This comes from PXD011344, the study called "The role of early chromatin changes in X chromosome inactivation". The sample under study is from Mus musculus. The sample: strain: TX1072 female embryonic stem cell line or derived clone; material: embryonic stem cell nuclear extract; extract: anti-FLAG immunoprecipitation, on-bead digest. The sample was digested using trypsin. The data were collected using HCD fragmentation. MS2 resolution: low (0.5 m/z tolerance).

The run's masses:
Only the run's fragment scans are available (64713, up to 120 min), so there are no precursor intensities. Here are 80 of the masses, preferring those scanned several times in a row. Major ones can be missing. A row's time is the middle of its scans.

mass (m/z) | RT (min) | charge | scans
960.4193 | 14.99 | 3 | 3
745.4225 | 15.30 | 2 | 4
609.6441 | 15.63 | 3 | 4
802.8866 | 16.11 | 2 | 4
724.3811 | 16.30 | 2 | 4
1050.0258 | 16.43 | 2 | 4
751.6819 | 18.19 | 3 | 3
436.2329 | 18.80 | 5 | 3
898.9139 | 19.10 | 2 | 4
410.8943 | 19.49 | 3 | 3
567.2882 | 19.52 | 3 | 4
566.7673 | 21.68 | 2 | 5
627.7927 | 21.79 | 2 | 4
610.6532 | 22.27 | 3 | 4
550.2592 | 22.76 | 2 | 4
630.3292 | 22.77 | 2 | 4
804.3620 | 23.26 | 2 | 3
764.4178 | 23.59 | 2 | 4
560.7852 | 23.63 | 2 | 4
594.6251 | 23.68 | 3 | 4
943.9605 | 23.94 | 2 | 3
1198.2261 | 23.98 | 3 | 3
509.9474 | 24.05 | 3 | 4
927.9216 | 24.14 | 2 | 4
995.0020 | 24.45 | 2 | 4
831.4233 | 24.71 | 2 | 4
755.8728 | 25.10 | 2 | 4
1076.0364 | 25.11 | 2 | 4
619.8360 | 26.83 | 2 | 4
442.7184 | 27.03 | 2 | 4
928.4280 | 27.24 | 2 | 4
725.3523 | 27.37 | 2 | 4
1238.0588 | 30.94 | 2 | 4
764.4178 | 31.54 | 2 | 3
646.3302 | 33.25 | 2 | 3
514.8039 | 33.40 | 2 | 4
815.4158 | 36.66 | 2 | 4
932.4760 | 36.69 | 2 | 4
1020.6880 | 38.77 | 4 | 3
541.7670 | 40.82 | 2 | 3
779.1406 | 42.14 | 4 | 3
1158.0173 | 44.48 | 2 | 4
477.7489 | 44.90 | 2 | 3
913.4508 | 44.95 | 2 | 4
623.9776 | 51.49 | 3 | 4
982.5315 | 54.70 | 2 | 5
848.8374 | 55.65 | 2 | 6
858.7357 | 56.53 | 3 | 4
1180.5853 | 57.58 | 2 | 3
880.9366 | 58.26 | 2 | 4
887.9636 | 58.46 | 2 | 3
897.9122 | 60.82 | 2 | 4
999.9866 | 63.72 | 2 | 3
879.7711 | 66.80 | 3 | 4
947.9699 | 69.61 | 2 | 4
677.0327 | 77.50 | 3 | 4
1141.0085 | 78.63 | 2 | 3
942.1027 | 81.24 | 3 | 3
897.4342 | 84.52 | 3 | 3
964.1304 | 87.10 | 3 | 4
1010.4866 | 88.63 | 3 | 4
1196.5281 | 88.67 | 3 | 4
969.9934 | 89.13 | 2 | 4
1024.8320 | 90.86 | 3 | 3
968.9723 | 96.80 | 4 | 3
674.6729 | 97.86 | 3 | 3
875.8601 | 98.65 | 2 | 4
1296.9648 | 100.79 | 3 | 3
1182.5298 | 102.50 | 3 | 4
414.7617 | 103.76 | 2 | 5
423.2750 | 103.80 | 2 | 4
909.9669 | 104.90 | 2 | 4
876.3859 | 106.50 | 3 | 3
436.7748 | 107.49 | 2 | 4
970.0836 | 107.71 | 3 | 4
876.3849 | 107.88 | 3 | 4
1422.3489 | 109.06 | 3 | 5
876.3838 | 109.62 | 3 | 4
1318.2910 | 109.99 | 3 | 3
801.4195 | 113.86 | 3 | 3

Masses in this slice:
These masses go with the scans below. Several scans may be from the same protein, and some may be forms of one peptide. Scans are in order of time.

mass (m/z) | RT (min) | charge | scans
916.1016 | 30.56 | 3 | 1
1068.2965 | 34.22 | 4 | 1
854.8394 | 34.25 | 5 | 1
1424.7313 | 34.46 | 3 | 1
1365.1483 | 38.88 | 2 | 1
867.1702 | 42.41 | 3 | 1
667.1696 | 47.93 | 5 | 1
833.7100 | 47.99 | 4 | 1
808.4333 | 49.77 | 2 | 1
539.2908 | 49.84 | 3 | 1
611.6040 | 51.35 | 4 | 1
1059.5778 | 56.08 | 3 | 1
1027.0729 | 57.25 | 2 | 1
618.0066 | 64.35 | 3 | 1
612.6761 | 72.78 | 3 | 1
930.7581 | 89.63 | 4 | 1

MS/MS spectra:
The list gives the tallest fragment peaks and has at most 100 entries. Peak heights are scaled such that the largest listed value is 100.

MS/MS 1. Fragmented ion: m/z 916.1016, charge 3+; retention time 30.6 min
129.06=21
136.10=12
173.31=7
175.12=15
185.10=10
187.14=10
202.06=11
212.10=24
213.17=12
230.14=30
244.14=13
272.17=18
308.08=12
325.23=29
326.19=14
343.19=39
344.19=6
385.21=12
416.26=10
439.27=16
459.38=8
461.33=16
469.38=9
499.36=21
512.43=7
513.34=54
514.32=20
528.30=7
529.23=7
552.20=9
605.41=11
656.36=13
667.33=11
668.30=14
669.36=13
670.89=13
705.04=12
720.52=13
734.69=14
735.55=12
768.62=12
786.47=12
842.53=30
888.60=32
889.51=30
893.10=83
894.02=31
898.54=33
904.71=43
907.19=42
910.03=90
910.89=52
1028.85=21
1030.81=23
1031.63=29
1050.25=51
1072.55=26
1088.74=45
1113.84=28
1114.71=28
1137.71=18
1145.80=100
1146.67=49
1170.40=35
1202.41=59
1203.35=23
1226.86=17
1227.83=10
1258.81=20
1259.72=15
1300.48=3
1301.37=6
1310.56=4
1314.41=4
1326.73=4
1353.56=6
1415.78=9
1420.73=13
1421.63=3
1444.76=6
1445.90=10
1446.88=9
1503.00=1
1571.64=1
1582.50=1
Candidate sequences:
1. QTIINDYITSQQMHHNAASAM[Oxidation]AQR isolated at M+1	95%
Explained peaks:
136.10	Imm-Y
175.12	y1
202.06	a2
212.10	b2-H2O
230.14	b2
325.23	b3-H2O
343.19	b3
439.27	b4-NH3
552.20	b5-H2O
605.41	y11++
667.33	b6-H2O
668.30	b6-NH3
670.89	y12++
734.69	y13++
842.53	y15++
893.10	y16++
910.03	p-H2O+++
1030.81	y18++
1072.55	y10
1088.74	y19++
1145.80	y20++
1202.41	y21++
1258.81	y22++

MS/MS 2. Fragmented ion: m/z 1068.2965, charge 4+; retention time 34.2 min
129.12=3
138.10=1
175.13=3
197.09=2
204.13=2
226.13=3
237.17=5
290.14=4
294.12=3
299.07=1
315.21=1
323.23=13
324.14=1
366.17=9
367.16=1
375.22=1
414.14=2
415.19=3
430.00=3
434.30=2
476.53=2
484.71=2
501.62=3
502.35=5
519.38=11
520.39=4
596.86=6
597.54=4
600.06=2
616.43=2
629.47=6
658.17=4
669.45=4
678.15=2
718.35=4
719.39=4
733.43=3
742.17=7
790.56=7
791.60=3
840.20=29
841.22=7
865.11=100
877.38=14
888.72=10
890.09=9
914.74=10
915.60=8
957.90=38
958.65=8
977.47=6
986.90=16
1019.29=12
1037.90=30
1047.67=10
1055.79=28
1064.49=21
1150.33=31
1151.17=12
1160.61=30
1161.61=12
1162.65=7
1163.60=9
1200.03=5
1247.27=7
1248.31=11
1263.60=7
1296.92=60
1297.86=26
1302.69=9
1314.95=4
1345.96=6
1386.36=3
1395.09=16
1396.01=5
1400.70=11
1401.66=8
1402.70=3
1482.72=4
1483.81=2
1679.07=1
Candidate sequences:
1. VHEPPREDTVPPKPVPPVPPPTQHLQPEGDVSQQSGGSPR	90%
Explained peaks:
175.13	y1
237.17	b2
366.17	b3
367.16	b3 isotope
629.47	b11++
678.15	b12++
742.17	b13++
790.56	b14++
840.20	b15++
865.11	y25+++
877.38	b24+++
888.72	b16++
890.09	y17++
957.90	b26+++
986.90	b18++
1037.90	y30+++
1150.33	y22++
1160.61	b10
1161.61	b10 isotope
1248.31	y24++
1296.92	y25++
1302.69	y37+++
1395.09	y27++
1400.70	y14
1401.66	y14 isotope
1482.72	b13
1483.81	b13 isotope

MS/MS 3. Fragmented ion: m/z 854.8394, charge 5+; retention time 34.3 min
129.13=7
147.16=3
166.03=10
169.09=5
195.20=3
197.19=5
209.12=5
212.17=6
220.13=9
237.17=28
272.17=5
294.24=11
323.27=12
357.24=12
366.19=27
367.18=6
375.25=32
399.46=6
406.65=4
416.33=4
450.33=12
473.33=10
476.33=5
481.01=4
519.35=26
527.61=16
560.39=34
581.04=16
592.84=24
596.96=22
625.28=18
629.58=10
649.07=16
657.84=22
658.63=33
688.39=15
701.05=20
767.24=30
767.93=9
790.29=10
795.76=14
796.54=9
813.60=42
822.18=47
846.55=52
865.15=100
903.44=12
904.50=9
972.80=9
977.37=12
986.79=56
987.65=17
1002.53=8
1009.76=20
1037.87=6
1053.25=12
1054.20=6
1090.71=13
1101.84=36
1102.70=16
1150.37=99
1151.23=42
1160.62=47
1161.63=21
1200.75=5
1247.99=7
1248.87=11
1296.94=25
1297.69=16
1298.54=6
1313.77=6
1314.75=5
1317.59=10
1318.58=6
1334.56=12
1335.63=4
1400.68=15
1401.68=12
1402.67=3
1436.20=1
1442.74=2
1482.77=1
The same neutral mass as scan 2, in a different charge state and at about the same time. Recurring here: scan 2's b11++, b13, b18++, y14, y22++, y25++, y25+++ and y30+++.
Candidate sequences:
1. VHEPPREDTVPPKPVPPVPPPTQHLQPEGDVSQQSGGSPR	99%
Explained peaks:
237.17	b2
272.17	y2
366.19	b3
367.18	b3 isotope
416.33	y4
473.33	y5
481.01	b8++
560.39	y6 or b5
581.04	b10++
629.58	b11++
688.39	y7
701.05	y14++
767.24	y22+++
865.15	y25+++
903.44	y9
904.50	y9 isotope
986.79	b18++
1002.53	y10
1037.87	y30+++
1053.25	y20++
1101.84	y21++
1150.37	y22++
1160.62	b10
1161.63	b10 isotope
1296.94	y25++
1400.68	y14
1401.68	y14 isotope
1482.77	b13

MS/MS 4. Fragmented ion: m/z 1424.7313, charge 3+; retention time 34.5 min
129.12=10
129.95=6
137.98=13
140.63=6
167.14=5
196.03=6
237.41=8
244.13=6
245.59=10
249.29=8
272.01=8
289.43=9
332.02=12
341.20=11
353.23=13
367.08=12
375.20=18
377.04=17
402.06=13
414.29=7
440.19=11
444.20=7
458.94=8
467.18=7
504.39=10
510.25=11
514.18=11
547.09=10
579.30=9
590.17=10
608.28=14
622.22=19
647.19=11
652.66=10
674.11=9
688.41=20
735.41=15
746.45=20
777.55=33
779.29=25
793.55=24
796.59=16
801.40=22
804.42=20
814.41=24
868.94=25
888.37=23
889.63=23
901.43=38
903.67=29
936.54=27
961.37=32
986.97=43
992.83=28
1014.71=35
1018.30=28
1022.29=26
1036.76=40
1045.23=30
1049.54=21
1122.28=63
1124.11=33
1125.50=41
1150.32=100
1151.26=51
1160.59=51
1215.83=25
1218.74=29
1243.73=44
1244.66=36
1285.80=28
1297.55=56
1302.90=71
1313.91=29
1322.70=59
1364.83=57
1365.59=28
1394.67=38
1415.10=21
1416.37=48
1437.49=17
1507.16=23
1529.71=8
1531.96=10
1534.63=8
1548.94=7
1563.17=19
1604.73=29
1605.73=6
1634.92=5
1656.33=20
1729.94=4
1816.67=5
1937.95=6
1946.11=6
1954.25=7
Candidate sequences:
1. VHEPPREDTVPPKPVPPVPPPTQHLQPEGDVSQQSGGSPR isolated at M+2	80%
2. something else	20%
Explained peaks:
341.20	y3-H2O
688.41	y7
888.37	b16++
903.67	y9
986.97	b18++
1150.32	y22++
1160.59	b10
1394.67	y27++
1507.16	y29++
1548.94	b28++
1634.92	b30++
1656.33	y32++
1954.25	b18-H2O

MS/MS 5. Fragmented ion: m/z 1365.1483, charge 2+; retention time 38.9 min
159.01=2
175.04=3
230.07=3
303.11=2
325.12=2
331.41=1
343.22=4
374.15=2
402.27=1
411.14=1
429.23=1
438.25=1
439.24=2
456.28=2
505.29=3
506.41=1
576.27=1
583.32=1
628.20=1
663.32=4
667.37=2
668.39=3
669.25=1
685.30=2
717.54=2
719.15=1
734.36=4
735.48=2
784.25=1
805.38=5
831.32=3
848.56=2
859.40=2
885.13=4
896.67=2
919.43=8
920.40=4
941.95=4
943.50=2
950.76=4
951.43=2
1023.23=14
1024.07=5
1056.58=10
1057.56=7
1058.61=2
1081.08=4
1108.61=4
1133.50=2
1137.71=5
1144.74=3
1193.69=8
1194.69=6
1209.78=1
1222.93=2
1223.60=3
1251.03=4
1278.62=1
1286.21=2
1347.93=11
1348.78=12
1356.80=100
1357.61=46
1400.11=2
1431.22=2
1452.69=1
Candidate sequences:
1. QTIINDYITSQQMHHNAASAMAQR	99%
Explained peaks:
175.04	y1
230.07	b2
343.22	b3
439.24	b4-NH3
505.29	y4
576.27	y5
663.32	y6
667.37	b6-H2O
668.39	b6-NH3
669.25	b6-NH3 isotope
685.30	b6
734.36	y7
735.48	y7 isotope
805.38	y8
831.32	b7-NH3
885.13	y16++
919.43	y9
920.40	y9 isotope
943.50	b8-H2O
1023.23	y18++
1056.58	y10
1057.56	y10 isotope
1137.71	y20++
1193.69	y11
1194.69	y11 isotope

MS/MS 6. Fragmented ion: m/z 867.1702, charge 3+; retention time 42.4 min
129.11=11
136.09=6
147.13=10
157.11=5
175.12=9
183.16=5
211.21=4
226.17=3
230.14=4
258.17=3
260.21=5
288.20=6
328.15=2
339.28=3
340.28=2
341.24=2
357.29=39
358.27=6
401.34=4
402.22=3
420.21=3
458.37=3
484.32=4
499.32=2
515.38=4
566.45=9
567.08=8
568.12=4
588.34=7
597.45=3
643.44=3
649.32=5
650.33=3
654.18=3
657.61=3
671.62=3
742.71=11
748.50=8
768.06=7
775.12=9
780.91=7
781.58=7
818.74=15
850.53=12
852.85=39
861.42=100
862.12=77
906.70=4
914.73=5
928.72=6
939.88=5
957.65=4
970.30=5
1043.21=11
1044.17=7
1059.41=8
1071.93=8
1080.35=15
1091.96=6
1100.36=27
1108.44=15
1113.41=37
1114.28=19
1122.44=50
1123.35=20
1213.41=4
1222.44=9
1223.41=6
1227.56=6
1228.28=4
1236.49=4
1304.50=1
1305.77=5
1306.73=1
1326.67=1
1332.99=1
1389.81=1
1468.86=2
Candidate sequences:
1. RTPELPLAPRPLKEGSITQGTPLK	99%
Explained peaks:
129.11	a1 or y1-H2O
147.13	y1
258.17	b2
260.21	y2
339.28	y3-H2O
357.29	y3
358.27	y3 isotope
458.37	y4
484.32	b4
515.38	y5
566.45	b10++
597.45	b5
643.44	y6
671.62	b12++
818.74	b23+++
850.53	a8
852.85	y16-H2O++ or y16-NH3++
928.72	b17++
1043.21	b19++
1071.93	b20++
1122.44	b21++
1222.44	y23++
1468.86	y14

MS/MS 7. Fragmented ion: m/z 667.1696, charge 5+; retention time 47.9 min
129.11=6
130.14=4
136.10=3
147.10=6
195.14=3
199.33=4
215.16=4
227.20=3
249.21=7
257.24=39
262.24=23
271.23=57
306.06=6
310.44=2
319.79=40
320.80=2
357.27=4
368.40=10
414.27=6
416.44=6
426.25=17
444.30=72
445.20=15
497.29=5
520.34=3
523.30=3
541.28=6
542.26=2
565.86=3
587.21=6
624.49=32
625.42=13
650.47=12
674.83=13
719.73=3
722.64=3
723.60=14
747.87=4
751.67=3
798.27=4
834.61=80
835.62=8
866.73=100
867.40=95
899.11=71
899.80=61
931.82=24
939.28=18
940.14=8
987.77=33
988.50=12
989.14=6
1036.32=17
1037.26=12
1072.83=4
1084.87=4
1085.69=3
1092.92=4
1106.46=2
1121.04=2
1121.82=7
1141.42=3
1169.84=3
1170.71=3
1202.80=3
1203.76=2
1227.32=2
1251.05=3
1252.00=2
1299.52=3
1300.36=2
Candidate sequences:
1. REGTPPPPPPPRDLTETYKPRPLDPLGPLK	90%
Explained peaks:
136.10	Imm-Y
147.10	y1
262.24	b5-H2O++
271.23	b5++
319.79	b6++
357.27	y3
368.40	b7++
414.27	y4
426.25	b4-H2O
444.30	b4
445.20	b4 isotope
523.30	b5-H2O
541.28	b5
542.26	b5 isotope
624.49	y6
625.42	y6 isotope
834.61	y22+++ or y8-H2O
866.73	y23+++
899.11	y24+++
1202.80	y11
1203.76	y11 isotope
1299.52	y23++

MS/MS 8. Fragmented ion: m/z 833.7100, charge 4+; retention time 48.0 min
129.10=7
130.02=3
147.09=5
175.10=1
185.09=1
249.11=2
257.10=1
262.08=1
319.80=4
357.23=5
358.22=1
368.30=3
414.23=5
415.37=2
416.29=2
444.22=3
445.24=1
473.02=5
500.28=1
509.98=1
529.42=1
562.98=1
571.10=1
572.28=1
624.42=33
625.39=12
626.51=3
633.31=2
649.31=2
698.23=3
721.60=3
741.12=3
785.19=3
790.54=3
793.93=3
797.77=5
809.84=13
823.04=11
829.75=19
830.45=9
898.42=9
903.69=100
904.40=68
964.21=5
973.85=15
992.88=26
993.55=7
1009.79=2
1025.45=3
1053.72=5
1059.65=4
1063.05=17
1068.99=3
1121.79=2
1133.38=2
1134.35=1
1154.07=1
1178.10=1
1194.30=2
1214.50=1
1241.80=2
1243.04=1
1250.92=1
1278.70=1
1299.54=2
The same neutral mass as scan 7, at another charge and at about the same time. Recurring here: scan 7's b4, b6++, b7++, y1, y3, y4 and y6.
Candidate sequences:
1. REGTPPPPPPPRDLTETYKPRPLDPLGPLK	90%
Explained peaks:
147.09	y1
319.80	b6++
357.23	y3
358.22	y3 isotope
368.30	b7++
414.23	y4
444.22	b4
624.42	y6
625.39	y6 isotope
903.69	b24+++
904.40	y16-H2O++ or y16-NH3++
973.85	b26+++
1063.05	b29+++

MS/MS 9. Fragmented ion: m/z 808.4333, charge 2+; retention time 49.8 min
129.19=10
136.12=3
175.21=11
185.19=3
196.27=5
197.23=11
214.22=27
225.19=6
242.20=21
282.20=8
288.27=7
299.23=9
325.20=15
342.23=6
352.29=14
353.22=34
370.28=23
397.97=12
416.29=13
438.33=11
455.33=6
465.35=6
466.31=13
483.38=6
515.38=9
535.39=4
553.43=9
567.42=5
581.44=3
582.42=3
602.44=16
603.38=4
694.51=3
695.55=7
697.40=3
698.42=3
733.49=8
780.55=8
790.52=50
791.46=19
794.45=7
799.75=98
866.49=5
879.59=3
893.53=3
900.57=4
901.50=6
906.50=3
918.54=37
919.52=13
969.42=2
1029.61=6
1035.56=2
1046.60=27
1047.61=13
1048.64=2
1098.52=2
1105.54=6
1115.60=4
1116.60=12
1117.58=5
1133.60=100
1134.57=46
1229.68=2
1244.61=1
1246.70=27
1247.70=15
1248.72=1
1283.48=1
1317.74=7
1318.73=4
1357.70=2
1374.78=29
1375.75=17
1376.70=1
Candidate sequences:
1. QLGAISQQGMSVQLR	99%
Explained peaks:
175.21	y1
214.22	a2
225.19	b2-NH3
242.20	b2
282.20	b3-NH3
288.27	y2
299.23	b3
342.23	a4
352.29	b4-H2O
353.22	b4-NH3
370.28	b4
416.29	y3
455.33	a5
465.35	b5-H2O
466.31	b5-NH3
483.38	b5
515.38	y4
553.43	b6-NH3
567.42	y10++
602.44	y5
603.38	y5 isotope
698.42	b7
733.49	y6
790.52	y7
791.46	y7 isotope
799.75	p-H2O++
866.49	b9-NH3
900.57	y8-H2O
901.50	y8-NH3
918.54	y8
919.52	y8 isotope
1029.61	y9-NH3
1046.60	y9
1047.61	y9 isotope
1115.60	y10-H2O
1116.60	y10-NH3
1117.58	y10-NH3 isotope
1133.60	y10
1134.57	y10 isotope
1229.68	y11-NH3
1246.70	y11
1247.70	y11 isotope
1317.74	y12
1318.73	y12 isotope
1357.70	y13-NH3
1374.78	y13
1375.75	y13 isotope

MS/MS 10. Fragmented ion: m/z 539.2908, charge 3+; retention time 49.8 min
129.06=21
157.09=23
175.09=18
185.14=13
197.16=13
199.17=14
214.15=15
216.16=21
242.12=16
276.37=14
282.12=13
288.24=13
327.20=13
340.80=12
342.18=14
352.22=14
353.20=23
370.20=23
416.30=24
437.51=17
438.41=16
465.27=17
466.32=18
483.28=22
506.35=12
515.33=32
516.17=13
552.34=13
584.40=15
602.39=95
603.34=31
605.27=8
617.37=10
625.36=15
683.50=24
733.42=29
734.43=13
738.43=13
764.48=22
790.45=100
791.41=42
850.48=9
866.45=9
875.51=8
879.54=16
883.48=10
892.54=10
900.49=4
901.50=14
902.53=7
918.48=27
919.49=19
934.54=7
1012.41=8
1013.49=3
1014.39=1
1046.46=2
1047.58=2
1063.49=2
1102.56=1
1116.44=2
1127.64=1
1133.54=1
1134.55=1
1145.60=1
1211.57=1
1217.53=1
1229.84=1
The same neutral mass as scan 9, at another charge and at about the same time. The peaks in common include scan 9's y3, y4, y5, y6, y7, y8, y9 and y10.
Candidate sequences:
1. QLGAISQQGMSVQLR	99%
Explained peaks:
157.09	y1-H2O
175.09	y1
214.15	a2
242.12	b2
282.12	b3-NH3
288.24	y2
340.80	b7-H2O++
342.18	a4
352.22	b4-H2O
353.20	b4-NH3
370.20	b4
416.30	y3
465.27	b5-H2O
466.32	b5-NH3
483.28	b5
515.33	y4
516.17	y4 isotope
552.34	b6-H2O
584.40	y5-H2O
602.39	y5
603.34	y5 isotope
733.42	y6
734.43	y6 isotope
790.45	y7
791.41	y7 isotope
866.45	b9-NH3
883.48	b9
900.49	y8-H2O
901.50	y8-NH3
902.53	y8-NH3 isotope
918.48	y8
919.49	y8 isotope
1046.46	y9
1047.58	y9 isotope
1133.54	y10

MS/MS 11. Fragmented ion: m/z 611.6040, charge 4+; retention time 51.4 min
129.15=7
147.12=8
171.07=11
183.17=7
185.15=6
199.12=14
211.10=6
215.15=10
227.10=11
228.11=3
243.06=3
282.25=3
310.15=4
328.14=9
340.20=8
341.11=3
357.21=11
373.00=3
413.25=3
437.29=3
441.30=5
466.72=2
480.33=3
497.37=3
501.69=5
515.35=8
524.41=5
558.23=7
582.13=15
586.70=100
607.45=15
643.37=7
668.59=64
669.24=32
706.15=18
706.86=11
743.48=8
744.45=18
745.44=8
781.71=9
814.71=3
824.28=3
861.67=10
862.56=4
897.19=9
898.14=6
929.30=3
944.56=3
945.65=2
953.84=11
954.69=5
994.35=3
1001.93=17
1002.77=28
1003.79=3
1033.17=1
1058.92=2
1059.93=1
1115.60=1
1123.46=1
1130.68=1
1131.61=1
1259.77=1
Relative to scan 6, the neutral mass is about 156.10 Da lighter. The peaks in common include that scan's y1, y3, y5 and y6. Shifted by that mass: that scan's b4 to 328.14 (b3 here).
Candidate sequences:
1. TPELPLAPRPLKEGSITQGTPLK	99%
Explained peaks:
129.15	y1-H2O
147.12	y1
171.07	a2
199.12	b2
310.15	b3-H2O
328.14	b3
340.20	y3-NH3
357.21	y3
413.25	a4
497.37	y5-H2O
515.35	y5
607.45	p-H2O++++
643.37	y6
668.59	y19+++
706.15	y20+++
744.45	y7
745.44	y7 isotope
781.71	y22+++
861.67	y16++
897.19	y17++
944.56	y9
953.84	y18++
1001.93	y19++
1130.68	y11

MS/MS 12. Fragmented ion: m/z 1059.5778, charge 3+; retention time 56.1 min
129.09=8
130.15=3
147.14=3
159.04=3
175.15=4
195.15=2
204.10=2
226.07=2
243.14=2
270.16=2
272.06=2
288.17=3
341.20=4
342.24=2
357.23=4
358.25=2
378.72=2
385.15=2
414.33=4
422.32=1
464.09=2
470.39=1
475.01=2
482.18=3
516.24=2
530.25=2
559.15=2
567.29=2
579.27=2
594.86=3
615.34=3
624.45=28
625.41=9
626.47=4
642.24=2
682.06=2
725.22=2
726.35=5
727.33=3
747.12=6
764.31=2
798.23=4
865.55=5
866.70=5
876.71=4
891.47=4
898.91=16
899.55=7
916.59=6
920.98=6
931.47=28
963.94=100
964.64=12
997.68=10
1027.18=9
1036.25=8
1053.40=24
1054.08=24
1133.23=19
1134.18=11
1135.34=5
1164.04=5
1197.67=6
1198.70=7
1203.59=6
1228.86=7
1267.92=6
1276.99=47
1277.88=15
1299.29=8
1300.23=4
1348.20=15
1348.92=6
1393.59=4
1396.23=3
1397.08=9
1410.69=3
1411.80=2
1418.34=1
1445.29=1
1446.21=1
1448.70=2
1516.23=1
Candidate sequences:
1. EGTPPPPPPPRDLTETYKPRPLDPLGPLK isolated at M+1	99%
Explained peaks:
129.09	y1-H2O
147.14	y1
159.04	a2
243.14	y2-NH3
270.16	b3-H2O
288.17	b3
357.23	y3
385.15	b4
414.33	y4
482.18	b5
579.27	b6
624.45	y6
625.41	y6 isotope
798.23	y14++
898.91	y24+++
931.47	y25+++ or y9-H2O
963.94	y26+++
997.68	y27+++
1027.18	y18++ or b19-H2O++
1036.25	b19++
1053.40	p-H2O+++
1276.99	b23++
1299.29	y23++
1348.20	y24++
1396.23	y25++

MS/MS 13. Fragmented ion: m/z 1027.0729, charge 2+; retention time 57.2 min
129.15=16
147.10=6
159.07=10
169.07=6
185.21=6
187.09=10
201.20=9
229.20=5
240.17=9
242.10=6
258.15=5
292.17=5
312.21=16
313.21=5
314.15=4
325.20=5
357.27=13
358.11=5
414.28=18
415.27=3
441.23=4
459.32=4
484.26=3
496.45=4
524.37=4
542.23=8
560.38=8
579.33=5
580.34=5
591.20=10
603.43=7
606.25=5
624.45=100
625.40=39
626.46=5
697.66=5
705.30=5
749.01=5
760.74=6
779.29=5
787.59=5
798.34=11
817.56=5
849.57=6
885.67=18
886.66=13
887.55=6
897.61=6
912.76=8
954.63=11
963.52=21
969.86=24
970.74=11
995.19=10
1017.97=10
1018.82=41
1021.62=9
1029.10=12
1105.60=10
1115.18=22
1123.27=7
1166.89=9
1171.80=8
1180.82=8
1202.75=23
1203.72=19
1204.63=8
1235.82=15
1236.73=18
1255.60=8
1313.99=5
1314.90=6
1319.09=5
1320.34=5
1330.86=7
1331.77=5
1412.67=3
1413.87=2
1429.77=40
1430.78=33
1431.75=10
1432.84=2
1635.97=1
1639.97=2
Relative to scan 8, this peptide measures about 1278.68 Da lighter. Recurring here: scan 8's y1, y3, y4 and y6.
Candidate sequences:
1. DLTETYKPRPLDPLGPLK	99%
Explained peaks:
129.15	y1-H2O
147.10	y1
201.20	a2
229.20	b2
312.21	b3-H2O
357.27	y3
414.28	y4
415.27	y4 isotope
441.23	b4-H2O
459.32	b4
542.23	b5-H2O
560.38	b5
624.45	y6
625.40	y6 isotope
705.30	b6-H2O
798.34	y14++
969.86	y17++
1017.97	p-H2O++
1105.60	y10
1202.75	y11
1203.72	y11 isotope
1330.86	y12
1331.77	y12 isotope
1412.67	b12-NH3
1429.77	b12
1430.78	b12 isotope
1639.97	b14

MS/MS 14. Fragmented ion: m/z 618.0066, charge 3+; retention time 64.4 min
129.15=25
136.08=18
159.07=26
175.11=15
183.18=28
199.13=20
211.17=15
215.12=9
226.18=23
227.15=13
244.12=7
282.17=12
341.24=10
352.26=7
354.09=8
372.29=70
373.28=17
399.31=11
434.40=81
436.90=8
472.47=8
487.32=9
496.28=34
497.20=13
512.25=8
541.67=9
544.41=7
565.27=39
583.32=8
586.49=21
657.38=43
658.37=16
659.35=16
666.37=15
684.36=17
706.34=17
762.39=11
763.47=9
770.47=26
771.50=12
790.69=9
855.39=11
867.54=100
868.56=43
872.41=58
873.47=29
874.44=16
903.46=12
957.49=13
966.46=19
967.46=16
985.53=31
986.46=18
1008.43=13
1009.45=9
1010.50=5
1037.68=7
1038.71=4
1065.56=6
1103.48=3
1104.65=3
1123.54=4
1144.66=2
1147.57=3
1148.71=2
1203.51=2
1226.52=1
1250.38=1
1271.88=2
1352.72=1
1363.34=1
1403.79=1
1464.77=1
Candidate sequences:
1. APM[Oxidation]GPLTMGLPLAVDPKK	95%
Explained peaks:
129.15	y1-H2O
244.12	y4++
372.29	y3
373.28	y3 isotope
434.40	y8++
436.90	b9++
487.32	y4
541.67	b11++
565.27	b6-H2O
583.32	b6
586.49	y5
657.38	y6
658.37	y6 isotope
666.37	b7-H2O
684.36	b7
770.47	y7
771.50	y7 isotope
867.54	y8
868.56	y8 isotope
872.41	b9
873.47	b9 isotope
985.53	b10
986.46	b10 isotope
1037.68	y10
1038.71	y10 isotope

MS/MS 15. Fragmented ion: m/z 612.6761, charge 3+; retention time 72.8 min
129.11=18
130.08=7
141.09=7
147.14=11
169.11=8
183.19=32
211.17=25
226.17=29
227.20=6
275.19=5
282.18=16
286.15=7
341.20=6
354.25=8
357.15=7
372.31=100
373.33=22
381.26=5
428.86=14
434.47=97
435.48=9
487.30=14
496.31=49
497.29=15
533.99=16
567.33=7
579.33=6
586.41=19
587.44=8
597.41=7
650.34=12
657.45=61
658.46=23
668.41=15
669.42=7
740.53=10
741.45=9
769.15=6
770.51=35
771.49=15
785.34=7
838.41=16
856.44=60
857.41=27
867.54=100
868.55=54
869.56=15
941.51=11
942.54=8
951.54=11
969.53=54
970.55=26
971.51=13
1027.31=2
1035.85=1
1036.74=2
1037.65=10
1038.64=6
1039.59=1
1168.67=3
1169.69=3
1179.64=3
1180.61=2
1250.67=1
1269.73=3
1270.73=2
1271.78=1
Against scan 14, this peptide measures about 15.99 Da lighter. Recurring here: scan 14's y3, y4, y5, y6, y7, y8, y8++ and y10. Moved by the same mass, divided by the ion's charge: that scan's b6 to 567.33, b7 to 668.41, b9 to 856.44, b9++ to 428.86, b10 to 969.53.
Candidate sequences:
1. APMGPLTMGLPLAVDPKK	99%
Explained peaks:
129.11	y1-H2O
141.09	a2
147.14	y1
169.11	b2
275.19	y2
282.18	b3-H2O
354.25	y3-H2O
357.15	b4
372.31	y3
373.33	y3 isotope
428.86	b9++
434.47	y8++
487.30	y4
533.99	b11++
567.33	b6
586.41	y5
587.44	y5 isotope
650.34	b7-H2O
657.45	y6
658.46	y6 isotope
668.41	b7
669.42	b7 isotope
740.53	y14++
769.15	y15++
770.51	y7
771.49	y7 isotope
838.41	b9-H2O
856.44	b9
857.41	b9 isotope
867.54	y8
868.55	y8 isotope
951.54	b10-H2O
969.53	b10
970.55	b10 isotope
1037.65	y10
1038.64	y10 isotope
1168.67	y11
1179.64	b12
1180.61	b12 isotope
1250.67	b13
1269.73	y12
1270.73	y12 isotope

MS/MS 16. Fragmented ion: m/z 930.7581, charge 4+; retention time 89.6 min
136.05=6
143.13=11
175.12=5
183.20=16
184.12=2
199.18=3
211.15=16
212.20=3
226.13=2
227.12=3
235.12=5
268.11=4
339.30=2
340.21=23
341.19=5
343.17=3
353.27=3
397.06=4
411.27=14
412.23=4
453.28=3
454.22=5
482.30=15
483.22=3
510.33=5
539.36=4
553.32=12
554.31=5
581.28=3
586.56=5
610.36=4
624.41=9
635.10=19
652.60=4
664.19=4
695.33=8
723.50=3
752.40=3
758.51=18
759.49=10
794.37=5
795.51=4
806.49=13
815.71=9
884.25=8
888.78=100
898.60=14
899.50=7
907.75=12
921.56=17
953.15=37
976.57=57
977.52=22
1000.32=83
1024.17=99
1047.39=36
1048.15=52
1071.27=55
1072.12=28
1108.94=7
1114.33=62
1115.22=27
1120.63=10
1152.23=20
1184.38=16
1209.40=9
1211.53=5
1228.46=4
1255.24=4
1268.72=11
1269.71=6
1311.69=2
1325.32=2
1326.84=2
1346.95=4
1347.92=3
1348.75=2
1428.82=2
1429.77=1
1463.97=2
Candidate sequences:
1. GIPLEAAAAAYYLPR[Dimethyl]HLAPSPTYPHLYPPYLIR	75%
2. something else	25%
Explained peaks:
136.05	Imm-Y
143.13	a2
175.12	y1
268.11	b3
482.30	a5
510.33	b5
553.32	a6
581.28	b6
586.56	y9++
624.41	a7
635.10	y10++
695.33	a8
723.50	b8
758.51	y6
759.49	y6 isotope
794.37	b9
806.49	y20+++ or y13-H2O++
815.71	y13++
898.60	y22+++ or y15-H2O++
907.75	y15++
921.56	y7
976.57	y24+++
1047.39	y27+++
1071.27	y28+++
1114.33	y29+++
1184.38	y31+++
1268.72	y10
1269.71	y10 isotope
1346.95	y22++

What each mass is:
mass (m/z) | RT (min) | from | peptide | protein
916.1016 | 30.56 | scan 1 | QTIINDYITSQQMHHNAASAM[Oxidation]AQR isolated at M+1 | Ncor2
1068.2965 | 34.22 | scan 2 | VHEPPREDTVPPKPVPPVPPPTQHLQPEGDVSQQSGGSPR | Ncor2
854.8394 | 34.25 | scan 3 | VHEPPREDTVPPKPVPPVPPPTQHLQPEGDVSQQSGGSPR | Ncor2
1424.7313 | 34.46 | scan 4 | VHEPPREDTVPPKPVPPVPPPTQHLQPEGDVSQQSGGSPR isolated at M+2 (uncertain) | Ncor2, if the peptide is right
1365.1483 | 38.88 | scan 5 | QTIINDYITSQQMHHNAASAMAQR | Ncor2
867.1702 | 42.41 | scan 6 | RTPELPLAPRPLKEGSITQGTPLK | Ncor2
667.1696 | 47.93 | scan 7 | REGTPPPPPPPRDLTETYKPRPLDPLGPLK | Ncor2
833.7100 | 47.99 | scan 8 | REGTPPPPPPPRDLTETYKPRPLDPLGPLK | Ncor2
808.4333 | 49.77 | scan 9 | QLGAISQQGMSVQLR | Ncor2
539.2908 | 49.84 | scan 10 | QLGAISQQGMSVQLR | Ncor2
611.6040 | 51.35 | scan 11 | TPELPLAPRPLKEGSITQGTPLK | Ncor2
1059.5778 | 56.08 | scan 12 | EGTPPPPPPPRDLTETYKPRPLDPLGPLK isolated at M+1 | Ncor2
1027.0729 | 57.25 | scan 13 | DLTETYKPRPLDPLGPLK | Ncor2
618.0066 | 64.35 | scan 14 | APM[Oxidation]GPLTMGLPLAVDPKK | Ncor2
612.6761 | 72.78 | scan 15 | APMGPLTMGLPLAVDPKK | Ncor2
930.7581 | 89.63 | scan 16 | GIPLEAAAAAYYLPR[Dimethyl]HLAPSPTYPHLYPPYLIR (uncertain) | Ncor2, if the peptide is right

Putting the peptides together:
- Scans 1, 2, 3, 5, 6, 7, 8, 9, 10, 11, 12, 13, 14 and 15: 9 peptides of Nuclear receptor corepressor 2 (Ncor2, Q9WU42). These scans cover residues 979-1018, 1126-1140, 1149-1166, 1347-1376, 1405-1428 and 1654-1677 of its 2472 residues. Scans 4 and 16 may belong here too.